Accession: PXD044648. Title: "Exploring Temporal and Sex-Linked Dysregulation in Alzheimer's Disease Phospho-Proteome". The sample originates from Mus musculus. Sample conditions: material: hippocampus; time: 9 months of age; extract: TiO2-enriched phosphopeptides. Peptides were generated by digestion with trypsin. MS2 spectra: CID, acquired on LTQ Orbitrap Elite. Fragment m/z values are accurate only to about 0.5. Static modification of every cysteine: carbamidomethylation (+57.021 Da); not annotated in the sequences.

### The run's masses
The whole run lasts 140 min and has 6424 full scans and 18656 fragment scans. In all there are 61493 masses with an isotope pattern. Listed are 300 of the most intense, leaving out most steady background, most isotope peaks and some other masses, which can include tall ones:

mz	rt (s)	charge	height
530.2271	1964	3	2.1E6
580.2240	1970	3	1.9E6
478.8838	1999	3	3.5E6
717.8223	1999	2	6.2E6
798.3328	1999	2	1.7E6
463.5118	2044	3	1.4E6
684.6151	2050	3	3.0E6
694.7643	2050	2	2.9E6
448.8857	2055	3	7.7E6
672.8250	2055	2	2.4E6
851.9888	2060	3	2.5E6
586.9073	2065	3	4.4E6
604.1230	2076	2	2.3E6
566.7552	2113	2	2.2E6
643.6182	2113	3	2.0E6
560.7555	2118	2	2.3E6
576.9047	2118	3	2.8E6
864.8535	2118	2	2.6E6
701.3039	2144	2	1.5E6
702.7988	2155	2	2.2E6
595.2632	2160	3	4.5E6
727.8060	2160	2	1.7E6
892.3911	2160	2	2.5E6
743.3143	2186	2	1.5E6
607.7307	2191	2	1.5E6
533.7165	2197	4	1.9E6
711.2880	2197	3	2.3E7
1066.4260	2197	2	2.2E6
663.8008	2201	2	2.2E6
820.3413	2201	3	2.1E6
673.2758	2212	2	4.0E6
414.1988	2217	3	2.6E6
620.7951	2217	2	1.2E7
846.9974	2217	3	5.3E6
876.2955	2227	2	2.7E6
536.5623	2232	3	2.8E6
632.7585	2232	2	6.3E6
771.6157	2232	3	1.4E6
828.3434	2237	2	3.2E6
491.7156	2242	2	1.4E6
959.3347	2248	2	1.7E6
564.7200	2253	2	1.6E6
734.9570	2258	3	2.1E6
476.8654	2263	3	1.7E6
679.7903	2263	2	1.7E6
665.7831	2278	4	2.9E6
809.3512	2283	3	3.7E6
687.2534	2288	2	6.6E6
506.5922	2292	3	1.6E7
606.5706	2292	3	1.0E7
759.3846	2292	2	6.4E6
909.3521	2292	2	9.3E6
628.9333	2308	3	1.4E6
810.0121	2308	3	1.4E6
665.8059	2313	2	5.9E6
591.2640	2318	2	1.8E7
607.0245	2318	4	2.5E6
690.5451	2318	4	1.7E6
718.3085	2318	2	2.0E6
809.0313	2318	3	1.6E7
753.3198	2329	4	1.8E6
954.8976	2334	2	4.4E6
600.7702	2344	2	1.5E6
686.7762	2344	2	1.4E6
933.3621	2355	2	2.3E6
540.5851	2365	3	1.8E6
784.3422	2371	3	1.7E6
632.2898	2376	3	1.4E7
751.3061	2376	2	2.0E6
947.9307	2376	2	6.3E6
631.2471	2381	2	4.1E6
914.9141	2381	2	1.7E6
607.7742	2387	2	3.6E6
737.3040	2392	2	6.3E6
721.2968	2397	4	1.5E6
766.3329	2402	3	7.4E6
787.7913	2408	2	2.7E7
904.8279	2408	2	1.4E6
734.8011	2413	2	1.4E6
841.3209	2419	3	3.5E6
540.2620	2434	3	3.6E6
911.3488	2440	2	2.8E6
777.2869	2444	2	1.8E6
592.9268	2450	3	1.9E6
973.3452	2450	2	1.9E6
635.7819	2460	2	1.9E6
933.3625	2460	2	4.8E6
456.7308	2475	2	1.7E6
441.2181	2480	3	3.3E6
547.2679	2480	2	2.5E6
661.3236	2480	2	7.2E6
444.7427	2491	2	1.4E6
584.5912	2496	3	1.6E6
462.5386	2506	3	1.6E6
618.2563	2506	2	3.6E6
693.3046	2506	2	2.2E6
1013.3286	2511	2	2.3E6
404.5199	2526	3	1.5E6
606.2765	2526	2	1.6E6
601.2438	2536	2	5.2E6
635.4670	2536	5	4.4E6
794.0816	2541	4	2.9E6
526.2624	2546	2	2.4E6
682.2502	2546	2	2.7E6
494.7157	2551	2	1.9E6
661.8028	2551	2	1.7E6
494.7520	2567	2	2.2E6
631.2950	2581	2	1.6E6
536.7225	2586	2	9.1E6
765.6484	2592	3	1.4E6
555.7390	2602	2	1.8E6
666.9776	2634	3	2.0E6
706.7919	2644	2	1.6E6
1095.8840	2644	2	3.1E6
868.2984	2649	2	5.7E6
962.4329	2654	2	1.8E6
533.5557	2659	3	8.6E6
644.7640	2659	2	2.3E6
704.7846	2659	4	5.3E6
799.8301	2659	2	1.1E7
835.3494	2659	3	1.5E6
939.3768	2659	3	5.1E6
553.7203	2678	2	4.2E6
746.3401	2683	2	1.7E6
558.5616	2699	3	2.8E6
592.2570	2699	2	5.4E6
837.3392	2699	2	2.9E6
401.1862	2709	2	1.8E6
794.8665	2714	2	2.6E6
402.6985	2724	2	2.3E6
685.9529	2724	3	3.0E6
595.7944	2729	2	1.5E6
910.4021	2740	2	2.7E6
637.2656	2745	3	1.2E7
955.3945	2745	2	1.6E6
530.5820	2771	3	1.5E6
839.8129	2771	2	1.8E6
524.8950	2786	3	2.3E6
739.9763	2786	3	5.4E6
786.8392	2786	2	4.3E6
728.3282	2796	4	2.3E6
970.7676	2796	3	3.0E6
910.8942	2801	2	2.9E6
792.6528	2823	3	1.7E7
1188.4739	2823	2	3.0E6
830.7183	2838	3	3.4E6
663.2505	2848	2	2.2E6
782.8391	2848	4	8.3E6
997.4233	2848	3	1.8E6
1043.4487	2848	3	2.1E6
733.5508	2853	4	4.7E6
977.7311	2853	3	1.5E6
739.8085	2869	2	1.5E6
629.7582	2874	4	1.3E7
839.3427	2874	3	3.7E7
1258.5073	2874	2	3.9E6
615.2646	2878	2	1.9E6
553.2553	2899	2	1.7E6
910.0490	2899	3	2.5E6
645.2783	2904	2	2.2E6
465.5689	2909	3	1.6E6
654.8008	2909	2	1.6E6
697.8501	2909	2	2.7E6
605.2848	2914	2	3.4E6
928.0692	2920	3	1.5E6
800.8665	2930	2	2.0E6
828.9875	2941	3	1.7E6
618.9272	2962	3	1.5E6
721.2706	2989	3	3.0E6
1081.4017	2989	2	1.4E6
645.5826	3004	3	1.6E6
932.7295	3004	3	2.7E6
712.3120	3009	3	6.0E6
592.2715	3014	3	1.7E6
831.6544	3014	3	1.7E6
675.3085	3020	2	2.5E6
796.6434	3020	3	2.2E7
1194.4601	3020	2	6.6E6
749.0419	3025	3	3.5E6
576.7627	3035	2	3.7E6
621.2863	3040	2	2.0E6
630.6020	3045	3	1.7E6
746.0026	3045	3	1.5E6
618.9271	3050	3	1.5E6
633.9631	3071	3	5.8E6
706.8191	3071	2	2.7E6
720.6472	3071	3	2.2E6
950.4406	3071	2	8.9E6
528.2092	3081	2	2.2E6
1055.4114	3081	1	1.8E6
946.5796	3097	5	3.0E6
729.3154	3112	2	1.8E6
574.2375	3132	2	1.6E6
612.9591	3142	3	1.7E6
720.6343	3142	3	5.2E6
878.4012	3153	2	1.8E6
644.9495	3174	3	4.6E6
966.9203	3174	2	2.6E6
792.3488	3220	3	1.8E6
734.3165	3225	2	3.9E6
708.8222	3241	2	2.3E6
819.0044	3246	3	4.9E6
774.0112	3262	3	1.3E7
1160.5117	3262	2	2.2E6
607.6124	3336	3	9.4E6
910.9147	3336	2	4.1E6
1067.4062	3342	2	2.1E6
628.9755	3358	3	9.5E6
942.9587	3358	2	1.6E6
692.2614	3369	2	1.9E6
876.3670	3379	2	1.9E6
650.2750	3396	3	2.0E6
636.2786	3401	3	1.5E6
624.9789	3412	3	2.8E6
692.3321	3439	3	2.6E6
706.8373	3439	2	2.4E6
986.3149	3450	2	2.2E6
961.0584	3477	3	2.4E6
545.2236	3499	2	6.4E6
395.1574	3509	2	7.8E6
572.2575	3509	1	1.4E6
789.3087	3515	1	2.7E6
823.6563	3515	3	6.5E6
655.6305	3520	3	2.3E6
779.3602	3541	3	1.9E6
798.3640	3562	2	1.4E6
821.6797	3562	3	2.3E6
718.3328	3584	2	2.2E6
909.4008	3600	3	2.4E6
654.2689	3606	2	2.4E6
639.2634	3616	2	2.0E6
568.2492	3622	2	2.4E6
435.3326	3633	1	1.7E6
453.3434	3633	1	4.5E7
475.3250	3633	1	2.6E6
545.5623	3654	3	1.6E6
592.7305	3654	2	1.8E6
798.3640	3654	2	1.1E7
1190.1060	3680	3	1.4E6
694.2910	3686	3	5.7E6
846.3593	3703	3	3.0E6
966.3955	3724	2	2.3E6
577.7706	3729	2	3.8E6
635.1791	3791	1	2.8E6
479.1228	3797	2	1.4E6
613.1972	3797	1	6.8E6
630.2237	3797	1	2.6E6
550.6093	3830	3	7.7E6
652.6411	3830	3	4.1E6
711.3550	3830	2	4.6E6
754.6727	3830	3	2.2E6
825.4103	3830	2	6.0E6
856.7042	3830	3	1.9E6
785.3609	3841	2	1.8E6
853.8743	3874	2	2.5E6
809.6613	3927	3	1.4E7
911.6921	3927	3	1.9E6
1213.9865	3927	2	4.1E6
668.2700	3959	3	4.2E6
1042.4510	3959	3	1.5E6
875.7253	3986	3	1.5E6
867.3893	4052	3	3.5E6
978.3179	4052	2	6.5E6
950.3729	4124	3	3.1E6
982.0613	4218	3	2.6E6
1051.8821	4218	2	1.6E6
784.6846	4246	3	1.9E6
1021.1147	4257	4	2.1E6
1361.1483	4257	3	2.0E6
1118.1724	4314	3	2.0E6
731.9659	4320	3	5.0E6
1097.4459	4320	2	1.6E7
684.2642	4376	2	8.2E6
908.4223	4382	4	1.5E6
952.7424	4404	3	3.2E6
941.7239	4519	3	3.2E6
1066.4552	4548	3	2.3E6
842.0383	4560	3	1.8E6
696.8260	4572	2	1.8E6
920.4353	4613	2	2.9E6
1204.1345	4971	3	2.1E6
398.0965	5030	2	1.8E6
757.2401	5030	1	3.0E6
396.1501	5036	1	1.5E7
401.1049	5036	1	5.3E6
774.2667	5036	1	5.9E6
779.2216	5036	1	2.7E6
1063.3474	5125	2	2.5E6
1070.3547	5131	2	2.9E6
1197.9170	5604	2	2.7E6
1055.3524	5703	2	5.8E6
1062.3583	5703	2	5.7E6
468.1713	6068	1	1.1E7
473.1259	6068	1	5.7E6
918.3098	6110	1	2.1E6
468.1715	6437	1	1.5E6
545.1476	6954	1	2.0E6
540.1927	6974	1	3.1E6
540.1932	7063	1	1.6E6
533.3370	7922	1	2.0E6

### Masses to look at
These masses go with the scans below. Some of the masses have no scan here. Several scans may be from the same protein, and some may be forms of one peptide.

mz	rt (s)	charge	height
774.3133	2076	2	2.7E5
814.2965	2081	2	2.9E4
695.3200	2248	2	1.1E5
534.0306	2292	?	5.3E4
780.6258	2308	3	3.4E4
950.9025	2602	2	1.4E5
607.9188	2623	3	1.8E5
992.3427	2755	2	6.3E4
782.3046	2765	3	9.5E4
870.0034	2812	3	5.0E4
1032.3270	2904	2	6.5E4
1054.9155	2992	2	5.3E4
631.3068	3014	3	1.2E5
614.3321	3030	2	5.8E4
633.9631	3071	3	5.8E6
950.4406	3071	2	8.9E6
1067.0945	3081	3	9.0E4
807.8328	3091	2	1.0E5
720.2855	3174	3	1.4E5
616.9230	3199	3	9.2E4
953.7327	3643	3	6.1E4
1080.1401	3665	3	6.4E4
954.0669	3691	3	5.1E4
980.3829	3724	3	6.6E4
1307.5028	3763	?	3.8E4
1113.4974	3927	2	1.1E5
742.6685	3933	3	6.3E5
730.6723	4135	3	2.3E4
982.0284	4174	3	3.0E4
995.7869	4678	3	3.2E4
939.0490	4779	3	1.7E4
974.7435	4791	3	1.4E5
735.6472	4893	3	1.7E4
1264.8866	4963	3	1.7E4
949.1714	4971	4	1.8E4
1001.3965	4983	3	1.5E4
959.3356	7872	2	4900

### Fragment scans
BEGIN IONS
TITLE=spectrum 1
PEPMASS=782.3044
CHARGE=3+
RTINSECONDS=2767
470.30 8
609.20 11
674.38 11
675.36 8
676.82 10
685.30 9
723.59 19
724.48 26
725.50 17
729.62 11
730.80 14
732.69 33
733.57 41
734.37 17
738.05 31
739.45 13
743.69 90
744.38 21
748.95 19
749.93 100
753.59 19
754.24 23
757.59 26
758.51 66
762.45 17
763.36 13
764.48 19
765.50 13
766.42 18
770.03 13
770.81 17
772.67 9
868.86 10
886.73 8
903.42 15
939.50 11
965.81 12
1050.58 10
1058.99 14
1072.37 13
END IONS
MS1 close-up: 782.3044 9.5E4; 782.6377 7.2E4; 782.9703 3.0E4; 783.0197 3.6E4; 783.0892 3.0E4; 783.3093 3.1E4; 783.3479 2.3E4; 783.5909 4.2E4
Matched peaks: y5 at 609.20, y8 +SEN at 939.50, y8²⁺ at 470.30, y13²⁺ at 743.69, b15²⁺ at 868.86, y7-H3PO4 at 754.24, b16-H3PO4²⁺ at 903.42, b18²⁺ or y18-H2O²⁺ at 1050.58, p-H3PO4³⁺ at 749.93
Interpretation: RAS[Phospho]YDSVEDSSESENS[Phospho]PVAR (40%); else RASYDS[Phospho]VEDSSESENS[Phospho]PVAR (30%); else RASYDSVEDS[Phospho]SESENS[Phospho]PVAR (10%); else RASY[Phospho]DSVEDSSESENS[Phospho]PVAR (5%); else something else (15%)
The peaks do not settle the modification site.

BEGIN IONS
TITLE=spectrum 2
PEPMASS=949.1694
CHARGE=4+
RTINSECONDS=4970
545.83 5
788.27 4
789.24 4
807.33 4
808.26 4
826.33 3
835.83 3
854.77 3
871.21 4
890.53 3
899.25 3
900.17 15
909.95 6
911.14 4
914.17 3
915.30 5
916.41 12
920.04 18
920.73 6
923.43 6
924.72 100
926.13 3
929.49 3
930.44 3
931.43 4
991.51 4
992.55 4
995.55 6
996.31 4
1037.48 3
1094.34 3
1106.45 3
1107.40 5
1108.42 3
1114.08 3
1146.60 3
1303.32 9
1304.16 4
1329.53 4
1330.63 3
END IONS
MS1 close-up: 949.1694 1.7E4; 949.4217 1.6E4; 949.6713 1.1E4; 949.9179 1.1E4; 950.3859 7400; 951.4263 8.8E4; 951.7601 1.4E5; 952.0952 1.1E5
Matched peaks: y7 at 807.33, b9 at 890.53, y7-H2O at 789.24, y25-H2O³⁺ at 924.72
Interpretation: SELTDSASVLDNFKFLESAAADVSDEDEDEDTDGR picked at isotope +1 (40%); else LLEPLDLSGGDEDEGEAAGGPRGDNAS[Phospho]PS[Phospho]PSGTPLVR picked at isotope +1 (10%); else something else (50%)
More than one peptide fits the precursor and some of the fragments.

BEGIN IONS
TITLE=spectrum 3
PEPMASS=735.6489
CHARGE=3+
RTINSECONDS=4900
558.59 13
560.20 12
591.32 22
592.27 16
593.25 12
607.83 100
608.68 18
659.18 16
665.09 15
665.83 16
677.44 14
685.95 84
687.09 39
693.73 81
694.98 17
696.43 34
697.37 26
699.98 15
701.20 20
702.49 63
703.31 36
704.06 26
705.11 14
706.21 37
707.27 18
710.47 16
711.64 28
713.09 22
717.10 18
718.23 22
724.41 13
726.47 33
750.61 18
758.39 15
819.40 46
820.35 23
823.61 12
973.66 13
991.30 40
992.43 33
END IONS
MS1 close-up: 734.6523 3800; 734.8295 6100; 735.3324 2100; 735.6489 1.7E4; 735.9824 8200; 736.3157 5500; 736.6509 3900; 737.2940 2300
Matched peaks: y10²⁺ at 607.83, y11²⁺ +D at 665.09, y12²⁺ +G at 693.73, b7 at 819.40, b9 +GD at 991.30, b17²⁺ at 973.66, b13-H3PO4²⁺ or y13-H3PO4²⁺ at 701.20, y6 or b6 at 706.21, y13²⁺ or b13²⁺ at 750.61, b7+i at 820.35
Interpretation: KDEDAFLGDPDT[Phospho]DPDSFLK (75%); else KDEDAFLGDPDTDPDS[Phospho]FLK (15%)
The peaks do not settle the modification site.

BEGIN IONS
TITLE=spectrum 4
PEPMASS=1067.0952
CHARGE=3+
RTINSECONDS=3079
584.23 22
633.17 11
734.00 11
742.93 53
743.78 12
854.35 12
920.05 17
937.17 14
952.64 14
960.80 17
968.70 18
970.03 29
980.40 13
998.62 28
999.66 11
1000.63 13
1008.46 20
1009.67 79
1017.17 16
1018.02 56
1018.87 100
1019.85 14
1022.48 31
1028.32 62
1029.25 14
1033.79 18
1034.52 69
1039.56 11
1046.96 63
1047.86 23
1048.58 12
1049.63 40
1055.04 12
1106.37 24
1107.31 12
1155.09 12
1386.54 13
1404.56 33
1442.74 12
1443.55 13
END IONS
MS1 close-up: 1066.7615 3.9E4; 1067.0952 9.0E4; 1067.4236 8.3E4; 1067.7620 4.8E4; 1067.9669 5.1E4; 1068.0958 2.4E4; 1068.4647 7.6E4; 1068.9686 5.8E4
Matched peaks: y5 at 584.23, y9 at 980.40, y13²⁺ at 742.93, y17²⁺ at 998.62, y18²⁺ +P at 1046.96, y20²⁺ +TD at 1155.09, y25²⁺ at 1442.74, b11 at 1106.37, y13-H3PO4 at 1386.54, p-H3PO4³⁺ at 1034.52, b11+i at 1107.31
Interpretation: GGSLGCQTETDPDTQS[Phospho]PPYM[Oxidation]GATS[Phospho]PPKDK picked at isotope +1 (65%); else GGSLGCQTETDPDT[Phospho]QSPPYM[Oxidation]GATS[Phospho]PPKDK picked at isotope +1 (10%); else GGSLGCQTETDPDTQS[Phospho]PPYM[Oxidation]GAT[Phospho]SPPKDK picked at isotope +1 (5%); else something else (20%)
The peaks do not settle the modification site.

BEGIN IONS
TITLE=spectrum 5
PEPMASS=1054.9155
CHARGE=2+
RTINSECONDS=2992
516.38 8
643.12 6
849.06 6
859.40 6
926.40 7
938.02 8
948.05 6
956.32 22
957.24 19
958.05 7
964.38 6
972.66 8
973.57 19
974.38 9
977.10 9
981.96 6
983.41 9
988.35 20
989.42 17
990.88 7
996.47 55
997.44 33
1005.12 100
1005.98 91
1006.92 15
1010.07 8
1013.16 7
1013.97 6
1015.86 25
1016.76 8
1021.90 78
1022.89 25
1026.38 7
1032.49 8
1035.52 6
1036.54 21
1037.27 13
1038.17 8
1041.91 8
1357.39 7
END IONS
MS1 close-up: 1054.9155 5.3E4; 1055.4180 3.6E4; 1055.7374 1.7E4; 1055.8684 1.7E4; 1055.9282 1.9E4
Matched peaks: y6 at 643.12, y8 +SE at 859.40, y9 +E at 988.35, y12 +DSS[Phospho] at 1357.39, a9 at 926.40
Interpretation: ASYDSVEDSS[Phospho]ESENSPVAR (45%); else ASYDSVEDS[Phospho]SESENSPVAR (30%); else ASYDS[Phospho]VEDSSESENSPVAR (5%); else something else (20%)
The peaks do not settle the modification site.

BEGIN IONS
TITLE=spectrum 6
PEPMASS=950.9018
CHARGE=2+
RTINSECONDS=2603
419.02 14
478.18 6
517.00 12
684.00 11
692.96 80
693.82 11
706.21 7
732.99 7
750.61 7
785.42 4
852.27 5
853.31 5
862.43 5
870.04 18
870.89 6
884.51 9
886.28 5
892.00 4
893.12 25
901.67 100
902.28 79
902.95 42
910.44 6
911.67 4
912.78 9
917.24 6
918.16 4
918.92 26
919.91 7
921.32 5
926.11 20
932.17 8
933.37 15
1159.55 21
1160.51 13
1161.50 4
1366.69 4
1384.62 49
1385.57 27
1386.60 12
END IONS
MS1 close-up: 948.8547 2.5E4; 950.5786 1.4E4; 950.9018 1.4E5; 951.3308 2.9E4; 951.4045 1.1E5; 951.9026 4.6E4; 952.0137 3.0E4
Matched peaks: y4 at 478.18, y8 at 862.43, y11 +PLS at 1159.55, y13 +PK at 1384.62, y13²⁺ at 692.96, y14²⁺ +D at 750.61, b4 at 517.00, y13-H2O at 1366.69, y13-H2O²⁺ at 684.00, b4-H3PO4 at 419.02, p-H3PO4²⁺ at 901.67, y11+i at 1160.51, y13+i at 1385.57
Interpretation: S[Phospho]M[Oxidation]SDPKPLSPTADESSR (75%); else SM[Oxidation]S[Phospho]DPKPLSPTADESSR (15%)
The peaks do not settle the modification site.

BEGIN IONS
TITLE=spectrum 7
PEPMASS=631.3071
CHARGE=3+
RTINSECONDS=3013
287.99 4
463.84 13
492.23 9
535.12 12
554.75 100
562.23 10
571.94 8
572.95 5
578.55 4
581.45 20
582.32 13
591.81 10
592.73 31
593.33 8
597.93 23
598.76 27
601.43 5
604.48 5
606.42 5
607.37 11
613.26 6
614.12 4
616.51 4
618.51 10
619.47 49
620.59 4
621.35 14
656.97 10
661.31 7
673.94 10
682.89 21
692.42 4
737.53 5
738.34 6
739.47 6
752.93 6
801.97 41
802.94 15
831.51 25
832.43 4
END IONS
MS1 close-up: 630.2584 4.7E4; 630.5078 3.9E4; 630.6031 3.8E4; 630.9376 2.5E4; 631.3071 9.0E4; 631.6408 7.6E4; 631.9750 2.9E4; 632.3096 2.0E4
Matched peaks: y5 at 562.23, y6 +V at 661.31, y9²⁺ +PPA at 463.84, y11²⁺ +KT[Phospho] at 618.51, y12²⁺ +E at 682.89, y13²⁺ +I at 739.47, y15²⁺ +PS at 831.51, y12-H2O²⁺ at 673.94, b10-H2O²⁺ at 571.94, b11-H2O²⁺ at 607.37, b12-H2O²⁺ at 656.97, b13-H2O²⁺ at 692.42, y10²⁺ or y15³⁺ at 554.75, p-H3PO4³⁺ at 598.76
Interpretation: ETPSIEKT[Phospho]PPAVATDQK (90%); else ETPS[Phospho]IEKTPPAVATDQK (5%)
The peaks do not settle the modification site.

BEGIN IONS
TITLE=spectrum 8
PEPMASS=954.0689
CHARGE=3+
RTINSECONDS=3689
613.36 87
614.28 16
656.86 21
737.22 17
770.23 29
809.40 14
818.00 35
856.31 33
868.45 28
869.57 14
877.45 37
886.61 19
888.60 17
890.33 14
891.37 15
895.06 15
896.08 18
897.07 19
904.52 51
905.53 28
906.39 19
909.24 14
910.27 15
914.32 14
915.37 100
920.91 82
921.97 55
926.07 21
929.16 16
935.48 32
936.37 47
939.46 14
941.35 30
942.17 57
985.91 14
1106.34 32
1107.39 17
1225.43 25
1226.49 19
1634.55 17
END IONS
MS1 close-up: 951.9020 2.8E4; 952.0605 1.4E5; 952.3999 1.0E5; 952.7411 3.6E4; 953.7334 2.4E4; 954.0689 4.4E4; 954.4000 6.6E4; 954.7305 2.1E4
Matched peaks: y7 at 737.22, y11 at 1225.43, y11²⁺ at 613.36, y12²⁺ +S at 656.86, y16²⁺ at 877.45, y18²⁺ +TD at 985.91, b9 at 890.33, b11 +TD at 1106.34, b16 at 1634.55, b16²⁺ at 818.00, b18²⁺ +PP at 915.37, y8-H3PO4 at 770.23, y18-H3PO4²⁺ at 936.37, y8 or y16-H2O²⁺ at 868.45, p-H3PO4³⁺ at 920.91, b11+i at 1107.39, y11+i at 1226.49
Interpretation: GGSLGCQTETDPDTQSPPYMGATS[Phospho]PPK picked at isotope +1 (50%); else GGSLGCQTETDPDTQSPPYMGAT[Phospho]SPPK picked at isotope +1 (5%); else something else (45%)
The peaks do not settle the modification site.

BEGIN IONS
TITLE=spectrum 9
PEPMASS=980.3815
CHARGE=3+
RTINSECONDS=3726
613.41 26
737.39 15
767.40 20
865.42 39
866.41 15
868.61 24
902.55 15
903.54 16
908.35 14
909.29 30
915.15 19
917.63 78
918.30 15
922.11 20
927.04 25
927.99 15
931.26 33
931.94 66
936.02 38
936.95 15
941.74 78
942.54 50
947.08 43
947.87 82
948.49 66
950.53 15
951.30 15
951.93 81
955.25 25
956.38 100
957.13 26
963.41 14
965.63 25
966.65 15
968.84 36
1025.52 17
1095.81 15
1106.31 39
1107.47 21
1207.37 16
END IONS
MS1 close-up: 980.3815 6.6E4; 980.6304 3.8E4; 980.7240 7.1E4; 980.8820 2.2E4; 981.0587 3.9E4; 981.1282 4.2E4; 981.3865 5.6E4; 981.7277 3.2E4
Matched peaks: y7 at 737.39, y11²⁺ at 613.41, y16²⁺ at 917.63, y18²⁺ +TD at 1025.52, b11 at 1106.31, b18²⁺ at 955.25, a10 at 963.41, p-H3PO4³⁺ at 947.87, b11+i at 1107.47
Interpretation: GGSLGCQTETDPDTQS[Phospho]PPYMGATS[Phospho]PPK (50%); else GGSLGCQTETDPDTQS[Phospho]PPYMGAT[Phospho]SPPK (5%); else something else (45%)
The peaks do not settle the modification site.

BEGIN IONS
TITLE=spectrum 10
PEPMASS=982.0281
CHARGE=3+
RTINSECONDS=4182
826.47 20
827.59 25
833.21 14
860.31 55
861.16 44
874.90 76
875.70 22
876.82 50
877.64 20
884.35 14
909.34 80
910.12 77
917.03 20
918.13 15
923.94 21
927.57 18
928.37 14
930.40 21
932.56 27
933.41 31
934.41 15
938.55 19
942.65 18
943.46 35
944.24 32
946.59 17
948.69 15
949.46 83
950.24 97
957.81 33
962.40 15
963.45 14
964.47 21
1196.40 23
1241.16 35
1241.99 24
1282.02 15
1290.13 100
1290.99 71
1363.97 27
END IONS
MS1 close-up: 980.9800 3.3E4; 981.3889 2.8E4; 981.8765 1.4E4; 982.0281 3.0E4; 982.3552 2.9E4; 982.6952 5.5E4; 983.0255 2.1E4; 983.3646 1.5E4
Matched peaks: y13²⁺ at 826.47, y14²⁺ +P at 874.90, y22²⁺ at 1290.13, y23²⁺ +F at 1363.97, b11 at 1196.40, b23-H3PO4²⁺ at 1282.02, y22-H3PO4²⁺ or y21²⁺ at 1241.16, p-H3PO4³⁺ at 949.46
Interpretation: SMFPSCEGTAQPLDNS[Phospho]MGDS[Phospho]DCLHK (65%); else SMFPS[Phospho]CEGTAQPLDNSMGDS[Phospho]DCLHK (10%); else SMFPS[Phospho]CEGTAQPLDNS[Phospho]MGDSDCLHK (5%); else something else (20%)
The peaks do not settle the modification site.

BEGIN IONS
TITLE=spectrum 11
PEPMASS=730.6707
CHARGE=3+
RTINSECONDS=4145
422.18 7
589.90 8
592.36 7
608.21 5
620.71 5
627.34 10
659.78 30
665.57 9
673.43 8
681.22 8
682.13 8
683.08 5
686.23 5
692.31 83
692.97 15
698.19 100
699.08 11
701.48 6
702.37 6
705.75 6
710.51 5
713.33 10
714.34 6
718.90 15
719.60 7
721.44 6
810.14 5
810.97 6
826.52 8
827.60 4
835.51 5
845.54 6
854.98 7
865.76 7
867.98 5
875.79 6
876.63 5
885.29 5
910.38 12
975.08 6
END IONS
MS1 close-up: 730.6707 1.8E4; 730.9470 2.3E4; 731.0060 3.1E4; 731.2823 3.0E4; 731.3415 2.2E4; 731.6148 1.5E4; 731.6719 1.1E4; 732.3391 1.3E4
Matched peaks: y3 +M[Oxidation]QK at 422.18, y5 +SV at 608.21, y10²⁺ at 589.90, y11²⁺ +S[Phospho] at 673.43, y14²⁺ +SLY at 854.98, b8 at 845.54, y12-H3PO4²⁺ at 705.75, b13-H2O²⁺ at 718.90, p-H3PO4³⁺ at 698.19
Interpretation: LPTAVSLYS[Phospho]PTDEQSVM[Oxidation]QK (85%); else something else (15%)

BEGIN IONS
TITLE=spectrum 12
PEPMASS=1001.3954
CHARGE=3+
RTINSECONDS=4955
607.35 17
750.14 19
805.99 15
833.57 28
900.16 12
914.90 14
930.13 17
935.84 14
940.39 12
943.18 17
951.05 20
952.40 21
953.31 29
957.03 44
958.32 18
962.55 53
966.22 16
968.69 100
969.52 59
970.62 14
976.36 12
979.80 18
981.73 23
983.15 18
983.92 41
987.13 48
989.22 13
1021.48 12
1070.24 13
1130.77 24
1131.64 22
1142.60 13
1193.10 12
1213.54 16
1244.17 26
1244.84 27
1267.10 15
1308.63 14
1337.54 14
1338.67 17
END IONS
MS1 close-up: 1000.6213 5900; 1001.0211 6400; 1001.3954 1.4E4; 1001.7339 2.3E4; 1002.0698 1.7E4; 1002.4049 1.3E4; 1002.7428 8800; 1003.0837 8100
Matched peaks: y8 at 900.16, y11 +PSE at 1213.54, y11²⁺ at 607.35, y14²⁺ +PST at 750.14, y15²⁺ +S[Phospho] at 833.57, y18²⁺ +PPL at 987.13, y21²⁺ +GSS[Phospho] at 1142.60, y22²⁺ +T at 1193.10, b12 at 1337.54, y19-H3PO4²⁺ at 1021.48, p-H3PO4³⁺ at 968.69
Interpretation: GYSYFTGSS[Phospho]PPLS[Phospho]PSTPSESPTFS[Phospho]PGK (40%); else GYSYFTGSS[Phospho]PPLS[Phospho]PSTPSES[Phospho]PTFSPGK (15%); else something else (45%)
The peaks do not settle the modification site.

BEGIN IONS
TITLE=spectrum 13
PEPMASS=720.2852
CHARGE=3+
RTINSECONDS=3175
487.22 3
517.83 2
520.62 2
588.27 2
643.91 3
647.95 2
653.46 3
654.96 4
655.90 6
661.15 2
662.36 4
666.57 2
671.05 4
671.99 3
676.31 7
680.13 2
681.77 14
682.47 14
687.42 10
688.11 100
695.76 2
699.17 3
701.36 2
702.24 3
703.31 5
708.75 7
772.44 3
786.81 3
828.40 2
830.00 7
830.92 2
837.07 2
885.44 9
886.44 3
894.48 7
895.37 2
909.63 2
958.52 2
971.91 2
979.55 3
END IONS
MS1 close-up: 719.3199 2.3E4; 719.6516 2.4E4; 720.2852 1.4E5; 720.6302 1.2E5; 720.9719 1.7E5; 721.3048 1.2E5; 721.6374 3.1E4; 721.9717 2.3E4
Matched peaks: y15²⁺ at 958.52, b6 at 702.24, b13²⁺ at 786.81, p-H3PO4³⁺ at 688.11
Interpretation: DQFGS[Phospho]SHS[Phospho]LPEVQQHM[Oxidation]R (50%); else DQFGSS[Phospho]HS[Phospho]LPEVQQHM[Oxidation]R (25%); else DQFGS[Phospho]S[Phospho]HSLPEVQQHM[Oxidation]R (10%)
The peaks do not settle the modification site.

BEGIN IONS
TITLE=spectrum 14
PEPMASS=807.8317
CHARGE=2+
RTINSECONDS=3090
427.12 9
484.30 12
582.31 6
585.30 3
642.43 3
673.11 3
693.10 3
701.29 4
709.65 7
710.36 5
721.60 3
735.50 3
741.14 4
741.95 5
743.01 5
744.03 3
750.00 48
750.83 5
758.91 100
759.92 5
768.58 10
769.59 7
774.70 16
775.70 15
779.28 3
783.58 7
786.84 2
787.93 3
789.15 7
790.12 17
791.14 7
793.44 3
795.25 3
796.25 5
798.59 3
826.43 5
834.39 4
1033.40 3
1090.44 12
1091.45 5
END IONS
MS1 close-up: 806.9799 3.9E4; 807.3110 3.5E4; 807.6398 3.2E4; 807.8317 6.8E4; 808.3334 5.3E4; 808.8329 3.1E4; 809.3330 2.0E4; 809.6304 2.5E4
Matched peaks: y4 at 484.30, y5 +T at 585.30, y6 +G at 642.43, y8 +PS at 826.43, y10 +PS[Phospho] at 1090.44, b7 at 789.15, b5-H3PO4 at 427.12, b11-H3PO4 at 1033.40, p-H3PO4²⁺ at 758.91, y10+i at 1091.45
Interpretation: GDNAS[Phospho]PS[Phospho]PSGTPLVR (95%)

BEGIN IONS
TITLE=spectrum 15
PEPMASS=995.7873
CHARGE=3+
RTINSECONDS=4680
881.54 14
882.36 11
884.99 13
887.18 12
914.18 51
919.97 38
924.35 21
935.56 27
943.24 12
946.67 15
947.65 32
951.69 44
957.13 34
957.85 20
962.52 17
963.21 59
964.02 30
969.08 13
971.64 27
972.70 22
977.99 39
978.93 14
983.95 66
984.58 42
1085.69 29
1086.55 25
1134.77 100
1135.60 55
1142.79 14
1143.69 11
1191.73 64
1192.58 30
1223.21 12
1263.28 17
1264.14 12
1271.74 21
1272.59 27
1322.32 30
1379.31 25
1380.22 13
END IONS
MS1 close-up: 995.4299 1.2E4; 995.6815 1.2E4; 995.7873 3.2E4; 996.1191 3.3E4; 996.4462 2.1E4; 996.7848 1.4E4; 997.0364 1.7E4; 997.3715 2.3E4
Matched peaks: y15²⁺ at 884.99, y16²⁺ +T at 935.56, y20²⁺ at 1134.77, y21²⁺ +N at 1191.73, y22²⁺ +C at 1271.74, y23²⁺ +T at 1322.32, y24²⁺ +N at 1379.31, y24³⁺ at 919.97, y17-H3PO4²⁺ at 943.24, y21-H3PO4²⁺ at 1142.79, p-H3PO4³⁺ at 963.21
Interpretation: EVNTCNPSTITGTLSRLS[Phospho]LDEDEEPK (45%); else EVNTCNPSTITGTLS[Phospho]RLSLDEDEEPK (25%); else EVNTCNPSTITGT[Phospho]LSRLSLDEDEEPK (10%); else something else (20%)
The peaks do not settle the modification site.

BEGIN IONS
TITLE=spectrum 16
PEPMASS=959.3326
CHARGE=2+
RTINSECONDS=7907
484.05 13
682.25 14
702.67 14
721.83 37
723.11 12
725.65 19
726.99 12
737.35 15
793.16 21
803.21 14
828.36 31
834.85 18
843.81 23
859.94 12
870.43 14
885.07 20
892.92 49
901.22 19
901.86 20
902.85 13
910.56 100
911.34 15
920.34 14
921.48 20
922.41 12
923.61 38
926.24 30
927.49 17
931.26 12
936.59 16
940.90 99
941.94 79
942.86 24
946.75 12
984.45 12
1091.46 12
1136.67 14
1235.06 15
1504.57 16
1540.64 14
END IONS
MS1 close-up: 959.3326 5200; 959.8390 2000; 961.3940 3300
Matched peaks: y8 at 921.48, b16 at 1540.64, b17²⁺ +D at 828.36, b18²⁺ +E at 892.92, b16-H3PO4²⁺ at 721.83, p-H3PO4²⁺ at 910.56, y8+i at 922.41
Interpretation: RGGGS[Phospho]GGGDESEGEEVDED (75%); else RGGGSGGGDES[Phospho]EGEEVDED (15%)
The peaks do not settle the modification site.

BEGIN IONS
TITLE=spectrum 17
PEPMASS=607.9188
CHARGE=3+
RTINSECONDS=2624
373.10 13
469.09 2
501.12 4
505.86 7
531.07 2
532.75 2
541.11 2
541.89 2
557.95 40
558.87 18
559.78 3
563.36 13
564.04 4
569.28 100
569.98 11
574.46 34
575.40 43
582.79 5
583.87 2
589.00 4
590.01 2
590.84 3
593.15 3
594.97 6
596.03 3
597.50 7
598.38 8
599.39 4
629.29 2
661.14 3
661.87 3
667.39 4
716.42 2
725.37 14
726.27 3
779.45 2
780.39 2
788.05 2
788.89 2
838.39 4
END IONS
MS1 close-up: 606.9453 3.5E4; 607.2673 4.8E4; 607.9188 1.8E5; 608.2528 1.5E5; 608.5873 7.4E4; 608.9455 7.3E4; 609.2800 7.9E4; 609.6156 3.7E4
Matched peaks: y3 +PEK at 373.10, y4 +Q at 501.12, y5 +Q at 629.29, b4 at 469.09, b12²⁺ at 725.37, p-H3PO4³⁺ at 575.40
Interpretation: LPEEPS[Phospho]SEDEQQPEK (55%); else LPEEPSS[Phospho]EDEQQPEK (35%)
The peaks do not settle the modification site.

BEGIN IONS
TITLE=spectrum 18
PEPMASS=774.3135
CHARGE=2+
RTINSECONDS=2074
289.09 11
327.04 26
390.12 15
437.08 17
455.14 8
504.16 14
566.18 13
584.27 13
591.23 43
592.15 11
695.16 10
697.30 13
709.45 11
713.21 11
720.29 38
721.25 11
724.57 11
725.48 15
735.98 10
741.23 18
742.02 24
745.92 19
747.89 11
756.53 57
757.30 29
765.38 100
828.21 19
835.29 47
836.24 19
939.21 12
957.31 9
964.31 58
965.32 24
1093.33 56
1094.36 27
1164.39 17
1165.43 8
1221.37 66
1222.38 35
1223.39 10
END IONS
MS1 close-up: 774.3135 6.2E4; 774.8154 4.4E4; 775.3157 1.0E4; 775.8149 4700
Matched peaks: y3 +GGR at 289.09, y4 +T at 390.12, y5 +N at 504.16, y6 +S at 591.23, y7 +E at 720.29, y8 +D at 835.29, y9 +E at 964.31, y10 +E at 1093.33, y11 +A at 1164.39, y12 +G at 1221.37, y14²⁺ +GD at 697.30, y15²⁺ +P at 745.92, b4 at 327.04, b6 +GA at 455.14, b7 +E at 584.27, b8 +E at 713.21, b9 +D at 828.21, b10 +E at 957.31, b6-H2O at 437.08, b7-H2O at 566.18, b8-H2O at 695.16, b10-H2O at 939.21, p-H2O²⁺ at 765.38, y6+i at 592.15, y7+i at 721.25, y8+i at 836.24, y9+i at 965.32, y10+i at 1094.36, y11+i at 1165.43, y12+i at 1222.38
Interpretation: GPGDGAEEDESNTGGR (99%)

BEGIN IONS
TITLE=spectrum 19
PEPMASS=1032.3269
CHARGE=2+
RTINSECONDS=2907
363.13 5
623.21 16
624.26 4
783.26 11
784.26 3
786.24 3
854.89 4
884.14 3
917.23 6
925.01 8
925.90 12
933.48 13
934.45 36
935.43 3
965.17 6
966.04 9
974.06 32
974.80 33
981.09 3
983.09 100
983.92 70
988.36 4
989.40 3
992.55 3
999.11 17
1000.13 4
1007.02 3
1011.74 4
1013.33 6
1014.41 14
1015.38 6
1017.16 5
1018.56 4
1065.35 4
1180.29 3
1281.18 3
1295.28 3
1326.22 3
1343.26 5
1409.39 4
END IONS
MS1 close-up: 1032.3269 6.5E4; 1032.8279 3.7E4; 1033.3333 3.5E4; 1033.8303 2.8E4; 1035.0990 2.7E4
Matched peaks: y3 +SEK at 363.13, y5 +PY at 623.21, y6 +C at 783.26, y8 +S[Phospho]D at 1065.35, y9 +D at 1180.29, y10 +D at 1295.28, y11 +N at 1409.39, b8 at 884.14, b9 +D at 999.11, b11 +S[Phospho]D at 1281.18, y14-H3PO4²⁺ at 854.89, b8-H3PO4 at 786.24, b9-H2O at 981.09, b12-H3PO4 at 1343.26, p-H3PO4²⁺ at 983.09, y5+i at 624.26, y6+i at 784.26, b9+i at 1000.13
Interpretation: GSLDS[Phospho]DNDDS[Phospho]DCPYSEK (65%); else GS[Phospho]LDSDNDDS[Phospho]DCPYSEK (35%)
The peaks do not settle the modification site.

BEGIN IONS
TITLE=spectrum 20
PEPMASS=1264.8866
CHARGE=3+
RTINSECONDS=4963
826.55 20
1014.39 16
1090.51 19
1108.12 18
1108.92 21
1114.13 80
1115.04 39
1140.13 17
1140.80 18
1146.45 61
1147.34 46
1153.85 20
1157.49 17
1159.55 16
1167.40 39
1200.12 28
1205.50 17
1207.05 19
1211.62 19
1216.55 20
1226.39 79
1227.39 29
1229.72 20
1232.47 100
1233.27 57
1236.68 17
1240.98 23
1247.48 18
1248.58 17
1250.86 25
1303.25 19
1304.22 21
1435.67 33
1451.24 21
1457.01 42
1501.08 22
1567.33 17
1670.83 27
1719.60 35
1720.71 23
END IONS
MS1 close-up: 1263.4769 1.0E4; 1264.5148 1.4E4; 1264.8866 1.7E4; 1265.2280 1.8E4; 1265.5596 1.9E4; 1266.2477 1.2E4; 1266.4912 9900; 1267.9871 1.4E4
Matched peaks: no ion series assigned
Interpretation: no confident match

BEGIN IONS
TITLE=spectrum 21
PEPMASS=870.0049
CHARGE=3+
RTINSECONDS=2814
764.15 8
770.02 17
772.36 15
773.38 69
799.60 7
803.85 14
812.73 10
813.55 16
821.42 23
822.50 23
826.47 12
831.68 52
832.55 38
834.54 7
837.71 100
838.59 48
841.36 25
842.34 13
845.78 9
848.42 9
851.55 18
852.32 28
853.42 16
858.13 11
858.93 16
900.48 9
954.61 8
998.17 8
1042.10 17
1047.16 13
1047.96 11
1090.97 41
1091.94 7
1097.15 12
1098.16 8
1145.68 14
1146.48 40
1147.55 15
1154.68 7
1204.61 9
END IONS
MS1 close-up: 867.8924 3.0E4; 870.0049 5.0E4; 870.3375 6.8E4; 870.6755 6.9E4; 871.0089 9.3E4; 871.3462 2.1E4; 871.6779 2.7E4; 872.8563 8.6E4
Matched peaks: y7 at 826.47, y13²⁺ at 812.73, y19²⁺ at 1154.68, y21-H3PO4³⁺ at 799.60, b8-NH3 at 852.32, p-H3PO4³⁺ at 837.71, b8-NH3+i at 853.42
Interpretation: NSVQS[Phospho]GESDS[Phospho]DEEEESREPPIK (10%); else NS[Phospho]VQSGESDS[Phospho]DEEEESREPPIK (10%); else NSVQS[Phospho]GESDSDEEEES[Phospho]REPPIK (10%); else NS[Phospho]VQSGESDSDEEEES[Phospho]REPPIK (5%); else something else (65%)
The peaks do not settle the modification site.

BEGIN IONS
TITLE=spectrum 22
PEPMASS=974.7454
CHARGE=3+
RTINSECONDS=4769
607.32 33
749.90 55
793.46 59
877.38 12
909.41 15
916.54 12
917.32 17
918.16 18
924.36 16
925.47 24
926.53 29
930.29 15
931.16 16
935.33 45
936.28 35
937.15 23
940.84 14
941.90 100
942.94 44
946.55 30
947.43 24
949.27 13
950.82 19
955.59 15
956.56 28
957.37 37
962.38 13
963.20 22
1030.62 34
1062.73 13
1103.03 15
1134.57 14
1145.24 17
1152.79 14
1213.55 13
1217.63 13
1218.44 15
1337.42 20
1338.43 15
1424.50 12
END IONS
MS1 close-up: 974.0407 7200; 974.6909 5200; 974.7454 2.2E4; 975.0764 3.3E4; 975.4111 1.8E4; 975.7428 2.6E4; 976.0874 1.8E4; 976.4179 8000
Matched peaks: y11 at 1213.55, y11²⁺ at 607.32, y14²⁺ +PST at 749.90, y15²⁺ +S at 793.46, y19²⁺ at 1030.62, y22²⁺ +TGS at 1152.79, b12 at 1337.42, b13 +S at 1424.50, y23-H2O²⁺ at 1217.63, b19-H3PO4²⁺ at 963.20, p-H3PO4³⁺ at 941.90, b12+i at 1338.43
Interpretation: GYSYFTGSS[Phospho]PPLSPSTPSESPTFS[Phospho]PGK (15%); else GYSYFTGSS[Phospho]PPLSPSTPSES[Phospho]PTFSPGK (10%); else GYS[Phospho]YFTGSSPPLSPSTPSESPTFS[Phospho]PGK (5%); else GYSYFTGS[Phospho]SPPLSPSTPSESPTFS[Phospho]PGK (5%); else something else (65%)
The peaks do not settle the modification site.

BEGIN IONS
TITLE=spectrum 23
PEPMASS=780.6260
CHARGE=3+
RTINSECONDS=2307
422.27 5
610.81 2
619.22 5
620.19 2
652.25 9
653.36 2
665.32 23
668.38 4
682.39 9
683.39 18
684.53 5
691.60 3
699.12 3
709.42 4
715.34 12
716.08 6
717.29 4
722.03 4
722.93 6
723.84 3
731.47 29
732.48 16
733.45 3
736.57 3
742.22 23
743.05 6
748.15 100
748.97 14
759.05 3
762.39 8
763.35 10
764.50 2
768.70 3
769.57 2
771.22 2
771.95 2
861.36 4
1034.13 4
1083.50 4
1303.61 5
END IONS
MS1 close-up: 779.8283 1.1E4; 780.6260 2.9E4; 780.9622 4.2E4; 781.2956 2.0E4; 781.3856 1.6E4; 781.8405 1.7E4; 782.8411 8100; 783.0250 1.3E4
Matched peaks: b9²⁺ at 610.81, b10²⁺ +D at 668.38, b13²⁺ +EQE at 861.36, y6-NH3 at 731.47, p-H3PO4³⁺ at 748.15, y6-NH3+i at 732.48
Interpretation: RRADS[Phospho]ES[Phospho]EEDEQESEEVR (85%); else something else (15%)

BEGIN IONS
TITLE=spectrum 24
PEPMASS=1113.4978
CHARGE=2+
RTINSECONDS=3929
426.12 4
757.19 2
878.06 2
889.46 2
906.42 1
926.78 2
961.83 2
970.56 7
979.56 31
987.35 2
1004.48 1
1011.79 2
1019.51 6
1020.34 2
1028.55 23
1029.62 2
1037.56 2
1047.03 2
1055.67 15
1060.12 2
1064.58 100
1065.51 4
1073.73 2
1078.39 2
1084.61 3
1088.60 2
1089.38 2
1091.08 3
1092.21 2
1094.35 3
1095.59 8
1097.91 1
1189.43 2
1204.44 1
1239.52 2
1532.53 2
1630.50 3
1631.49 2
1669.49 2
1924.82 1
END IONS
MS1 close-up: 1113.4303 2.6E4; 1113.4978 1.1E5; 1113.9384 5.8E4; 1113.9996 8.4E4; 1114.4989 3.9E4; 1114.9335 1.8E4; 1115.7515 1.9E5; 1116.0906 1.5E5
Matched peaks: y6 at 757.19, y8 +TE at 987.35, y10 +SD at 1189.43, y19²⁺ at 1028.55, b11 at 1037.56, b13 +SD at 1239.52, y8-H3PO4 at 889.46, y9-H3PO4 at 1004.48, y11-H3PO4 at 1204.44, y19-H3PO4²⁺ at 979.56, b10-H2O at 906.42, b11-H2O at 1019.51, b19-H3PO4 at 1924.82, p-H3PO4²⁺ at 1064.58, b11-H2O+i at 1020.34
Interpretation: AVPNVDAGSIISDTERS[Phospho]DDGK (85%); else AVPNVDAGSIISDT[Phospho]ERSDDGK (15%)
The peaks do not settle the modification site.

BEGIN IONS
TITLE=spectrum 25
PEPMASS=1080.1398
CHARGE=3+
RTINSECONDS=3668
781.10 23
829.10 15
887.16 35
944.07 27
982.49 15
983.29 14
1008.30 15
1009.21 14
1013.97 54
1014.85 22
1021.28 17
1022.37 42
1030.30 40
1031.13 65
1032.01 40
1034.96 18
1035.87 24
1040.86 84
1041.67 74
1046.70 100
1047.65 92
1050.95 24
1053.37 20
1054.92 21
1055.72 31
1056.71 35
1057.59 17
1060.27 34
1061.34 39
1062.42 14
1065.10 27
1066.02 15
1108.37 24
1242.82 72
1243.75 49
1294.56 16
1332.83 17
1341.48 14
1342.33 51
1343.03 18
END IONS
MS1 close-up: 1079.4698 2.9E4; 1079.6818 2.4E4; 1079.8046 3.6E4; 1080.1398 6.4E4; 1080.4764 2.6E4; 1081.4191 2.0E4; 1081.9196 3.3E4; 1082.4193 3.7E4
Matched peaks: y16²⁺ at 887.16, y17²⁺ +N at 944.07, y18²⁺ +Q at 1008.30, y20²⁺ +SL at 1108.37, y23²⁺ +PGD at 1242.82, y25²⁺ +PT at 1341.48, b11 at 1022.37, y14²⁺ or b16²⁺ at 781.10, p-H3PO4³⁺ at 1046.70
Interpretation: GDGGST[Phospho]PTPGDSLQNPDTASEALSEPESQRR picked at isotope +2 (30%); else GDGGS[Phospho]TPTPGDSLQNPDTASEALSEPESQRR picked at isotope +2 (15%); else GDGGSTPT[Phospho]PGDSLQNPDTASEALSEPESQRR picked at isotope +2 (10%); else QQMQVTDGSSLIQTTM[Oxidation]GDDMAESTLDFDR picked at isotope +2 (5%); else something else (40%)

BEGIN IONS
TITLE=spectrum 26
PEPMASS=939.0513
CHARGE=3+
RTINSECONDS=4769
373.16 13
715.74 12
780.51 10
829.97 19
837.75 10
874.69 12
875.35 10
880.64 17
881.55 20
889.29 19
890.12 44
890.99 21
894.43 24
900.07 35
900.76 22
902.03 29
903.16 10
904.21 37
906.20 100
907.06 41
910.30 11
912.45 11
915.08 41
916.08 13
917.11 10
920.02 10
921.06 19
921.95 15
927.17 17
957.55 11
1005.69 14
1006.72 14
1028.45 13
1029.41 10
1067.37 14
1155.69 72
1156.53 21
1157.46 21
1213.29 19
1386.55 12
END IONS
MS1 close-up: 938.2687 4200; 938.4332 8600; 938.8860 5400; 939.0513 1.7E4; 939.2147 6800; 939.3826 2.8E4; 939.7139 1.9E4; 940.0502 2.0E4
Matched peaks: y3 +PEK at 373.16, y8 at 900.07, y9 +S[Phospho] at 1067.37, y12²⁺ +S[Phospho]PV at 715.74, y13²⁺ +E at 780.51, y14²⁺ +V at 829.97, y15²⁺ +E at 894.43, b10 at 915.08, b11 +L at 1028.45, b17²⁺ at 874.69, b19²⁺ +S[Phospho]P at 1006.72, y16-H3PO4²⁺ at 902.03, p-H3PO4³⁺ at 906.20, b10+i at 916.08, b11+i at 1029.41
Interpretation: GGDPGDEMGVLEVES[Phospho]PVS[Phospho]PDDSLPEK (80%); else GGDPGDEMGVLEVES[Phospho]PVSPDDS[Phospho]LPEK (10%)
The peaks do not settle the modification site.

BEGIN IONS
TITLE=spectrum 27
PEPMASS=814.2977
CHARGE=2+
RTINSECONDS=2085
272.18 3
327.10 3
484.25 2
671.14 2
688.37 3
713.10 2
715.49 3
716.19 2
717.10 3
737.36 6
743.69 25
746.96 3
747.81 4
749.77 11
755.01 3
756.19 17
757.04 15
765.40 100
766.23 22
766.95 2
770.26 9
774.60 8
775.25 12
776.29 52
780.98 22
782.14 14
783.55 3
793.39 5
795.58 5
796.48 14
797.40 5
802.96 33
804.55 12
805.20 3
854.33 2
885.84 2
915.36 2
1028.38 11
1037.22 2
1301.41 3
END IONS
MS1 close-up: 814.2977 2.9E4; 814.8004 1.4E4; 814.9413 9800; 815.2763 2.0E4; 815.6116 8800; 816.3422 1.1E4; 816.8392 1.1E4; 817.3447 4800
Against scan 18, this peptide measures about 79.97 Da heavier. The peaks in common include scan 18's b4 and b8. Shifted by that mass: that scan's y6 to 671.14, y8 to 915.36, y12 to 1301.41.
Matched peaks: y6 at 671.14, y8 +DE at 915.36, y12 at 1301.41, b4 at 327.10, b8 at 713.10, y3-NH3 at 272.18, y14-H3PO4²⁺ at 688.37, p-H3PO4²⁺ at 765.40, p-H2O²⁺ at 805.20
Interpretation: GPGDGAEEDES[Phospho]NTGGR (65%); else GPGDGAEEDESNT[Phospho]GGR (25%)
The peaks do not settle the modification site.

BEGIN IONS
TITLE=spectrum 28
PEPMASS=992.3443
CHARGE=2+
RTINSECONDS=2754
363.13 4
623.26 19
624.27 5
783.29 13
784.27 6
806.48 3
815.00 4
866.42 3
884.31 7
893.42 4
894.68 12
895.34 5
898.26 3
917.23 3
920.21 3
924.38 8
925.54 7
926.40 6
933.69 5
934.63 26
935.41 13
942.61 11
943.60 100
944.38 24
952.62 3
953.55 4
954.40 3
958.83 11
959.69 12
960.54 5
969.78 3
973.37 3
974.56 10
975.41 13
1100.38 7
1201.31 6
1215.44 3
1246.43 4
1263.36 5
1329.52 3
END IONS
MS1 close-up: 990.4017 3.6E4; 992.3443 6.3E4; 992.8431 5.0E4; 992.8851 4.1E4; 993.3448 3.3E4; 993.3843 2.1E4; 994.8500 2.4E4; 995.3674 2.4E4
Matched peaks: y3 +SEK at 363.13, y5 +PY at 623.26, y6 +C at 783.29, y7 +D at 898.26, y9 +DS at 1100.38, y10 +D at 1215.44, y11 +N at 1329.52, y15²⁺ at 920.21, b8 at 884.31, b11 +DSD at 1201.31, y14-H3PO4²⁺ at 815.00, b12-H3PO4 at 1263.36, p-H3PO4²⁺ at 943.60, y5+i at 624.27, y6+i at 784.27
Interpretation: GSLDS[Phospho]DNDDSDCPYSEK (90%); else GS[Phospho]LDSDNDDSDCPYSEK (5%)
The peaks do not settle the modification site.

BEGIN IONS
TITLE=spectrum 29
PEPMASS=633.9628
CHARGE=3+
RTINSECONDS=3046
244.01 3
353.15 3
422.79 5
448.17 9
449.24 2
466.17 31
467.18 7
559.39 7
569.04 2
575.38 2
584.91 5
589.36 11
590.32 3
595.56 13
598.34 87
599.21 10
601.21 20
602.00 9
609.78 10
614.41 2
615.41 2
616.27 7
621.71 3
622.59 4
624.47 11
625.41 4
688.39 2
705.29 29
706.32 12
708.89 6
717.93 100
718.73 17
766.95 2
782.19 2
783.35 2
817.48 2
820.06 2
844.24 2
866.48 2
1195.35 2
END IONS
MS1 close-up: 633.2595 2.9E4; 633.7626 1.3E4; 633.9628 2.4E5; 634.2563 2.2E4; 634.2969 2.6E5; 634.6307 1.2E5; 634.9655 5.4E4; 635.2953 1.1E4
Matched peaks: y2 +PK at 244.01, y8 at 844.24, y8²⁺ at 422.79, y11 +PSS[Phospho] at 1195.35, y11²⁺ at 598.34, y14²⁺ +PAA at 717.93, y17²⁺ +PTV at 866.48, b5 at 466.17, b8 +PAA at 705.29, y11-H2O²⁺ at 589.36, y12-H3PO4²⁺ at 584.91, y14-H2O²⁺ at 708.89, b5-H2O at 448.17, b7-H2O at 616.27, p-H3PO4³⁺ at 601.21, b5-H2O+i at 449.24, b5+i at 467.18, b8+i at 706.32
Interpretation: PAPTVPAAPSS[Phospho]PDATSEPK (65%); else PAPTVPAAPS[Phospho]SPDATSEPK (20%); else something else (15%)
The peaks do not settle the modification site.

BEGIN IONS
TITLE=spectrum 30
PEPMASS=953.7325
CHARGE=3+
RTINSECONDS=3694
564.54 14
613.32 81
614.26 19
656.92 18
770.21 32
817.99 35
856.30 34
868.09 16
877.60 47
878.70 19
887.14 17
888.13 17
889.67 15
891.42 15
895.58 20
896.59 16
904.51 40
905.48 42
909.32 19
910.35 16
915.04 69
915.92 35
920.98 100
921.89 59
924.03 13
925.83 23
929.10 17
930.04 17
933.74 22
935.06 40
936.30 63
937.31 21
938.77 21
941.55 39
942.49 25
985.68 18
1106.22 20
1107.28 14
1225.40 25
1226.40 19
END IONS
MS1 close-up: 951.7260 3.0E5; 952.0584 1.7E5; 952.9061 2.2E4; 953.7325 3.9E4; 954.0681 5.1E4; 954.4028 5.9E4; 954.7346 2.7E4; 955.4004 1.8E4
Matched peaks: y11 at 1225.40, y11²⁺ at 613.32, y12²⁺ +S at 656.92, y16²⁺ at 877.60, y17²⁺ +D at 935.06, y18²⁺ +T at 985.68, b16²⁺ at 817.99, b18²⁺ +PP at 915.04, p-H3PO4³⁺ at 920.98, y11+i at 1226.40
Interpretation: GGSLGCQTETDPDTQSPPYMGATS[Phospho]PPK (70%); else GGSLGCQTETDPDTQSPPYMGAT[Phospho]SPPK (10%); else GGSLGCQTETDPDTQSPPY[Phospho]MGATSPPK (5%)
The peaks do not settle the modification site.

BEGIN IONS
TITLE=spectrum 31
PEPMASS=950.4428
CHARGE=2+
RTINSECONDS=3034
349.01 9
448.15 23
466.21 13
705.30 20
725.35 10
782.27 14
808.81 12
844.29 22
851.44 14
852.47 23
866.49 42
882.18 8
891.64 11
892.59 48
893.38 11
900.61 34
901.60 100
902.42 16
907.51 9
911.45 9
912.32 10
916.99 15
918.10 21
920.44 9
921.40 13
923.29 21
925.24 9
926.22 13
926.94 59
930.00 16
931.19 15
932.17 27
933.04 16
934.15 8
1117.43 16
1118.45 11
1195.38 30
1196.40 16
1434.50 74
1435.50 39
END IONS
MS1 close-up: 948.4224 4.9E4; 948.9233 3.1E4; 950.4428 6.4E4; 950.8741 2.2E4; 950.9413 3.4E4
Matched peaks: y8 at 844.29, y11 +PSS[Phospho] at 1195.38, y14 +PAA at 1434.50, y17²⁺ +PTV at 866.49, b5 at 466.21, b8 +PAA at 705.30, b4-H2O at 349.01, b5-H2O at 448.15, p-H3PO4²⁺ at 901.60, y11+i at 1196.40, y14+i at 1435.50
Interpretation: PAPTVPAAPSS[Phospho]PDATSEPK (55%); else PAPTVPAAPS[Phospho]SPDATSEPK (30%); else something else (15%)
The peaks do not settle the modification site.

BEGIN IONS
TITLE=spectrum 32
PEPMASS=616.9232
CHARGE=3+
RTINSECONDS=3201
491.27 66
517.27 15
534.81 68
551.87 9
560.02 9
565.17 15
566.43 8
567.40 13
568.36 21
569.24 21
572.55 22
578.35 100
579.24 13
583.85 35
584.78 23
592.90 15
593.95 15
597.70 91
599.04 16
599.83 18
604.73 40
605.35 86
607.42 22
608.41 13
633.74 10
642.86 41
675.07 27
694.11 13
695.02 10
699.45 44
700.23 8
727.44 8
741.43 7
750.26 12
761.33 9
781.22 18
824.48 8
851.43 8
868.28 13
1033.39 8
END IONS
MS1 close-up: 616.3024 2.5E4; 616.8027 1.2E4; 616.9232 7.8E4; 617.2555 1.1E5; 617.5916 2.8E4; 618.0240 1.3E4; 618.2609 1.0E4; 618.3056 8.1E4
Matched peaks: y9²⁺ at 491.27, y10²⁺ +S at 534.81, y11²⁺ +S at 578.35, y12²⁺ +E at 642.86, y14²⁺ +SQ at 750.26, b5 at 565.17, b6 +E at 694.11, b7 +S at 781.22, b8 +S at 868.28, y7-H3PO4 at 699.45, y12-H3PO4²⁺ at 593.95, y14-H2O²⁺ at 741.43, p-H3PO4³⁺ at 583.85
Interpretation: DSFSQESSPSS[Phospho]PSDLAK (55%); else DSFSQESSPS[Phospho]SPSDLAK (20%); else DSFSQESSPSSPS[Phospho]DLAK (15%); else something else (10%)
The peaks do not settle the modification site.

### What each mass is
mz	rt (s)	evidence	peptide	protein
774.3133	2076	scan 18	GPGDGAEEDESNTGGR	Cend1
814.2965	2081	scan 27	GPGDGAEEDES[Phospho]NTGGR (site uncertain)	Cend1
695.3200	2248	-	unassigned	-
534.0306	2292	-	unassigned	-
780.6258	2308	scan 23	RRADS[Phospho]ES[Phospho]EEDEQESEEVR	Splicing factor C9orf78 homolog (Q3TQI7)
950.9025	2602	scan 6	S[Phospho]M[Oxidation]SDPKPLSPTADESSR (site uncertain)	Pclo
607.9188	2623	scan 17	LPEEPS[Phospho]SEDEQQPEK (site uncertain)	Itsn1
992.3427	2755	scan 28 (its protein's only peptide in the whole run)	GSLDS[Phospho]DNDDSDCPYSEK (site uncertain)	Slc4a4 (rests on one peptide)
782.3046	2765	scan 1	RAS[Phospho]YDSVEDSSESENS[Phospho]PVAR (only a guess)	Pclo, if the peptide is right
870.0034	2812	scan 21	NSVQS[Phospho]GESDS[Phospho]DEEEESREPPIK (only a guess)	Mycbp2, if the peptide is right
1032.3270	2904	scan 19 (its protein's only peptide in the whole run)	GSLDS[Phospho]DNDDS[Phospho]DCPYSEK (site uncertain)	Slc4a4 (rests on one peptide)
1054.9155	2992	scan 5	ASYDSVEDSS[Phospho]ESENSPVAR (only a guess)	Pclo, if the peptide is right
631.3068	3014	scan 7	ETPSIEKT[Phospho]PPAVATDQK (site uncertain)	Pclo
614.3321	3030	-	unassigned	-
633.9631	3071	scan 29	PAPTVPAAPSS[Phospho]PDATSEPK (site uncertain)	Cend1
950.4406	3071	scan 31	PAPTVPAAPSS[Phospho]PDATSEPK (site uncertain)	Cend1
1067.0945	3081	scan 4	GGSLGCQTETDPDTQS[Phospho]PPYM[Oxidation]GATS[Phospho]PPKDK picked at isotope +1 (site uncertain)	Pclo
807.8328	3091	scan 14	GDNAS[Phospho]PS[Phospho]PSGTPLVR	Skic2
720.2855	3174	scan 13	DQFGS[Phospho]SHS[Phospho]LPEVQQHM[Oxidation]R (site uncertain)	Pclo
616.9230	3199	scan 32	DSFSQESSPSS[Phospho]PSDLAK (site uncertain)	Pclo
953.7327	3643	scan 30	GGSLGCQTETDPDTQSPPYMGATS[Phospho]PPK (site uncertain)	Pclo
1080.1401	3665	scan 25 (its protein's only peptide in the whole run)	GDGGST[Phospho]PTPGDSLQNPDTASEALSEPESQRR picked at isotope +2 (only a guess)	Miga2, if the peptide is right (rests on one peptide)
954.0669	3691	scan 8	GGSLGCQTETDPDTQSPPYMGATS[Phospho]PPK picked at isotope +1 (uncertain)	Pclo, if the peptide is right
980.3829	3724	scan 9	GGSLGCQTETDPDTQS[Phospho]PPYMGATS[Phospho]PPK (uncertain)	Pclo, if the peptide is right
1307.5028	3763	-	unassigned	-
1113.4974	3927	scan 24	AVPNVDAGSIISDTERS[Phospho]DDGK (site uncertain)	Nbea
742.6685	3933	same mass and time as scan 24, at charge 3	AVPNVDAGSIISDTERS[Phospho]DDGK (site uncertain)	Nbea
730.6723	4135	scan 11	LPTAVSLYS[Phospho]PTDEQSVM[Oxidation]QK	Pclo
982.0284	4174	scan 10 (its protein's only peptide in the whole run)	SMFPSCEGTAQPLDNS[Phospho]MGDS[Phospho]DCLHK (uncertain)	Cnr1, if the peptide is right (rests on one peptide)
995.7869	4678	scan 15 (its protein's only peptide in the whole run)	EVNTCNPSTITGTLSRLS[Phospho]LDEDEEPK (site uncertain)	Adgrb2 (rests on one peptide)
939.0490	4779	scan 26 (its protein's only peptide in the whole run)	GGDPGDEMGVLEVES[Phospho]PVS[Phospho]PDDSLPEK (site uncertain)	Tbc1d4 (rests on one peptide)
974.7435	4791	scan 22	GYSYFTGSS[Phospho]PPLSPSTPSESPTFS[Phospho]PGK (only a guess)	Bsn, if the peptide is right
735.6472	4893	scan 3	KDEDAFLGDPDT[Phospho]DPDSFLK (site uncertain)	Ggt7
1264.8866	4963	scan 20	unassigned	-
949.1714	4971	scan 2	SELTDSASVLDNFKFLESAAADVSDEDEDEDTDGR picked at isotope +1 (only a guess)	-
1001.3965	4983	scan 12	GYSYFTGSS[Phospho]PPLS[Phospho]PSTPSESPTFS[Phospho]PGK (only a guess)	Bsn, if the peptide is right
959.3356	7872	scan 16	RGGGS[Phospho]GGGDESEGEEVDED (site uncertain)	Purb

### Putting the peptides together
- Scans 4, 6, 7, 11, 13, 30 and 32: 7 peptides of Protein piccolo (Pclo, Q9QYX7). These scans cover residues 1113-1129, 1331-1347, 1821-1839, 3491-3519, 3608-3624 and 4318-4334 of its 5068 residues. Scans 1, 5, 8 and 9 may belong here too.
- Scans 18, 27, 29 and 31: 2 peptides of Cell cycle exit and neuronal differentiation protein 1 (Cend1, Q9JKC6). These scans cover residues 80-114 of its 149 residues.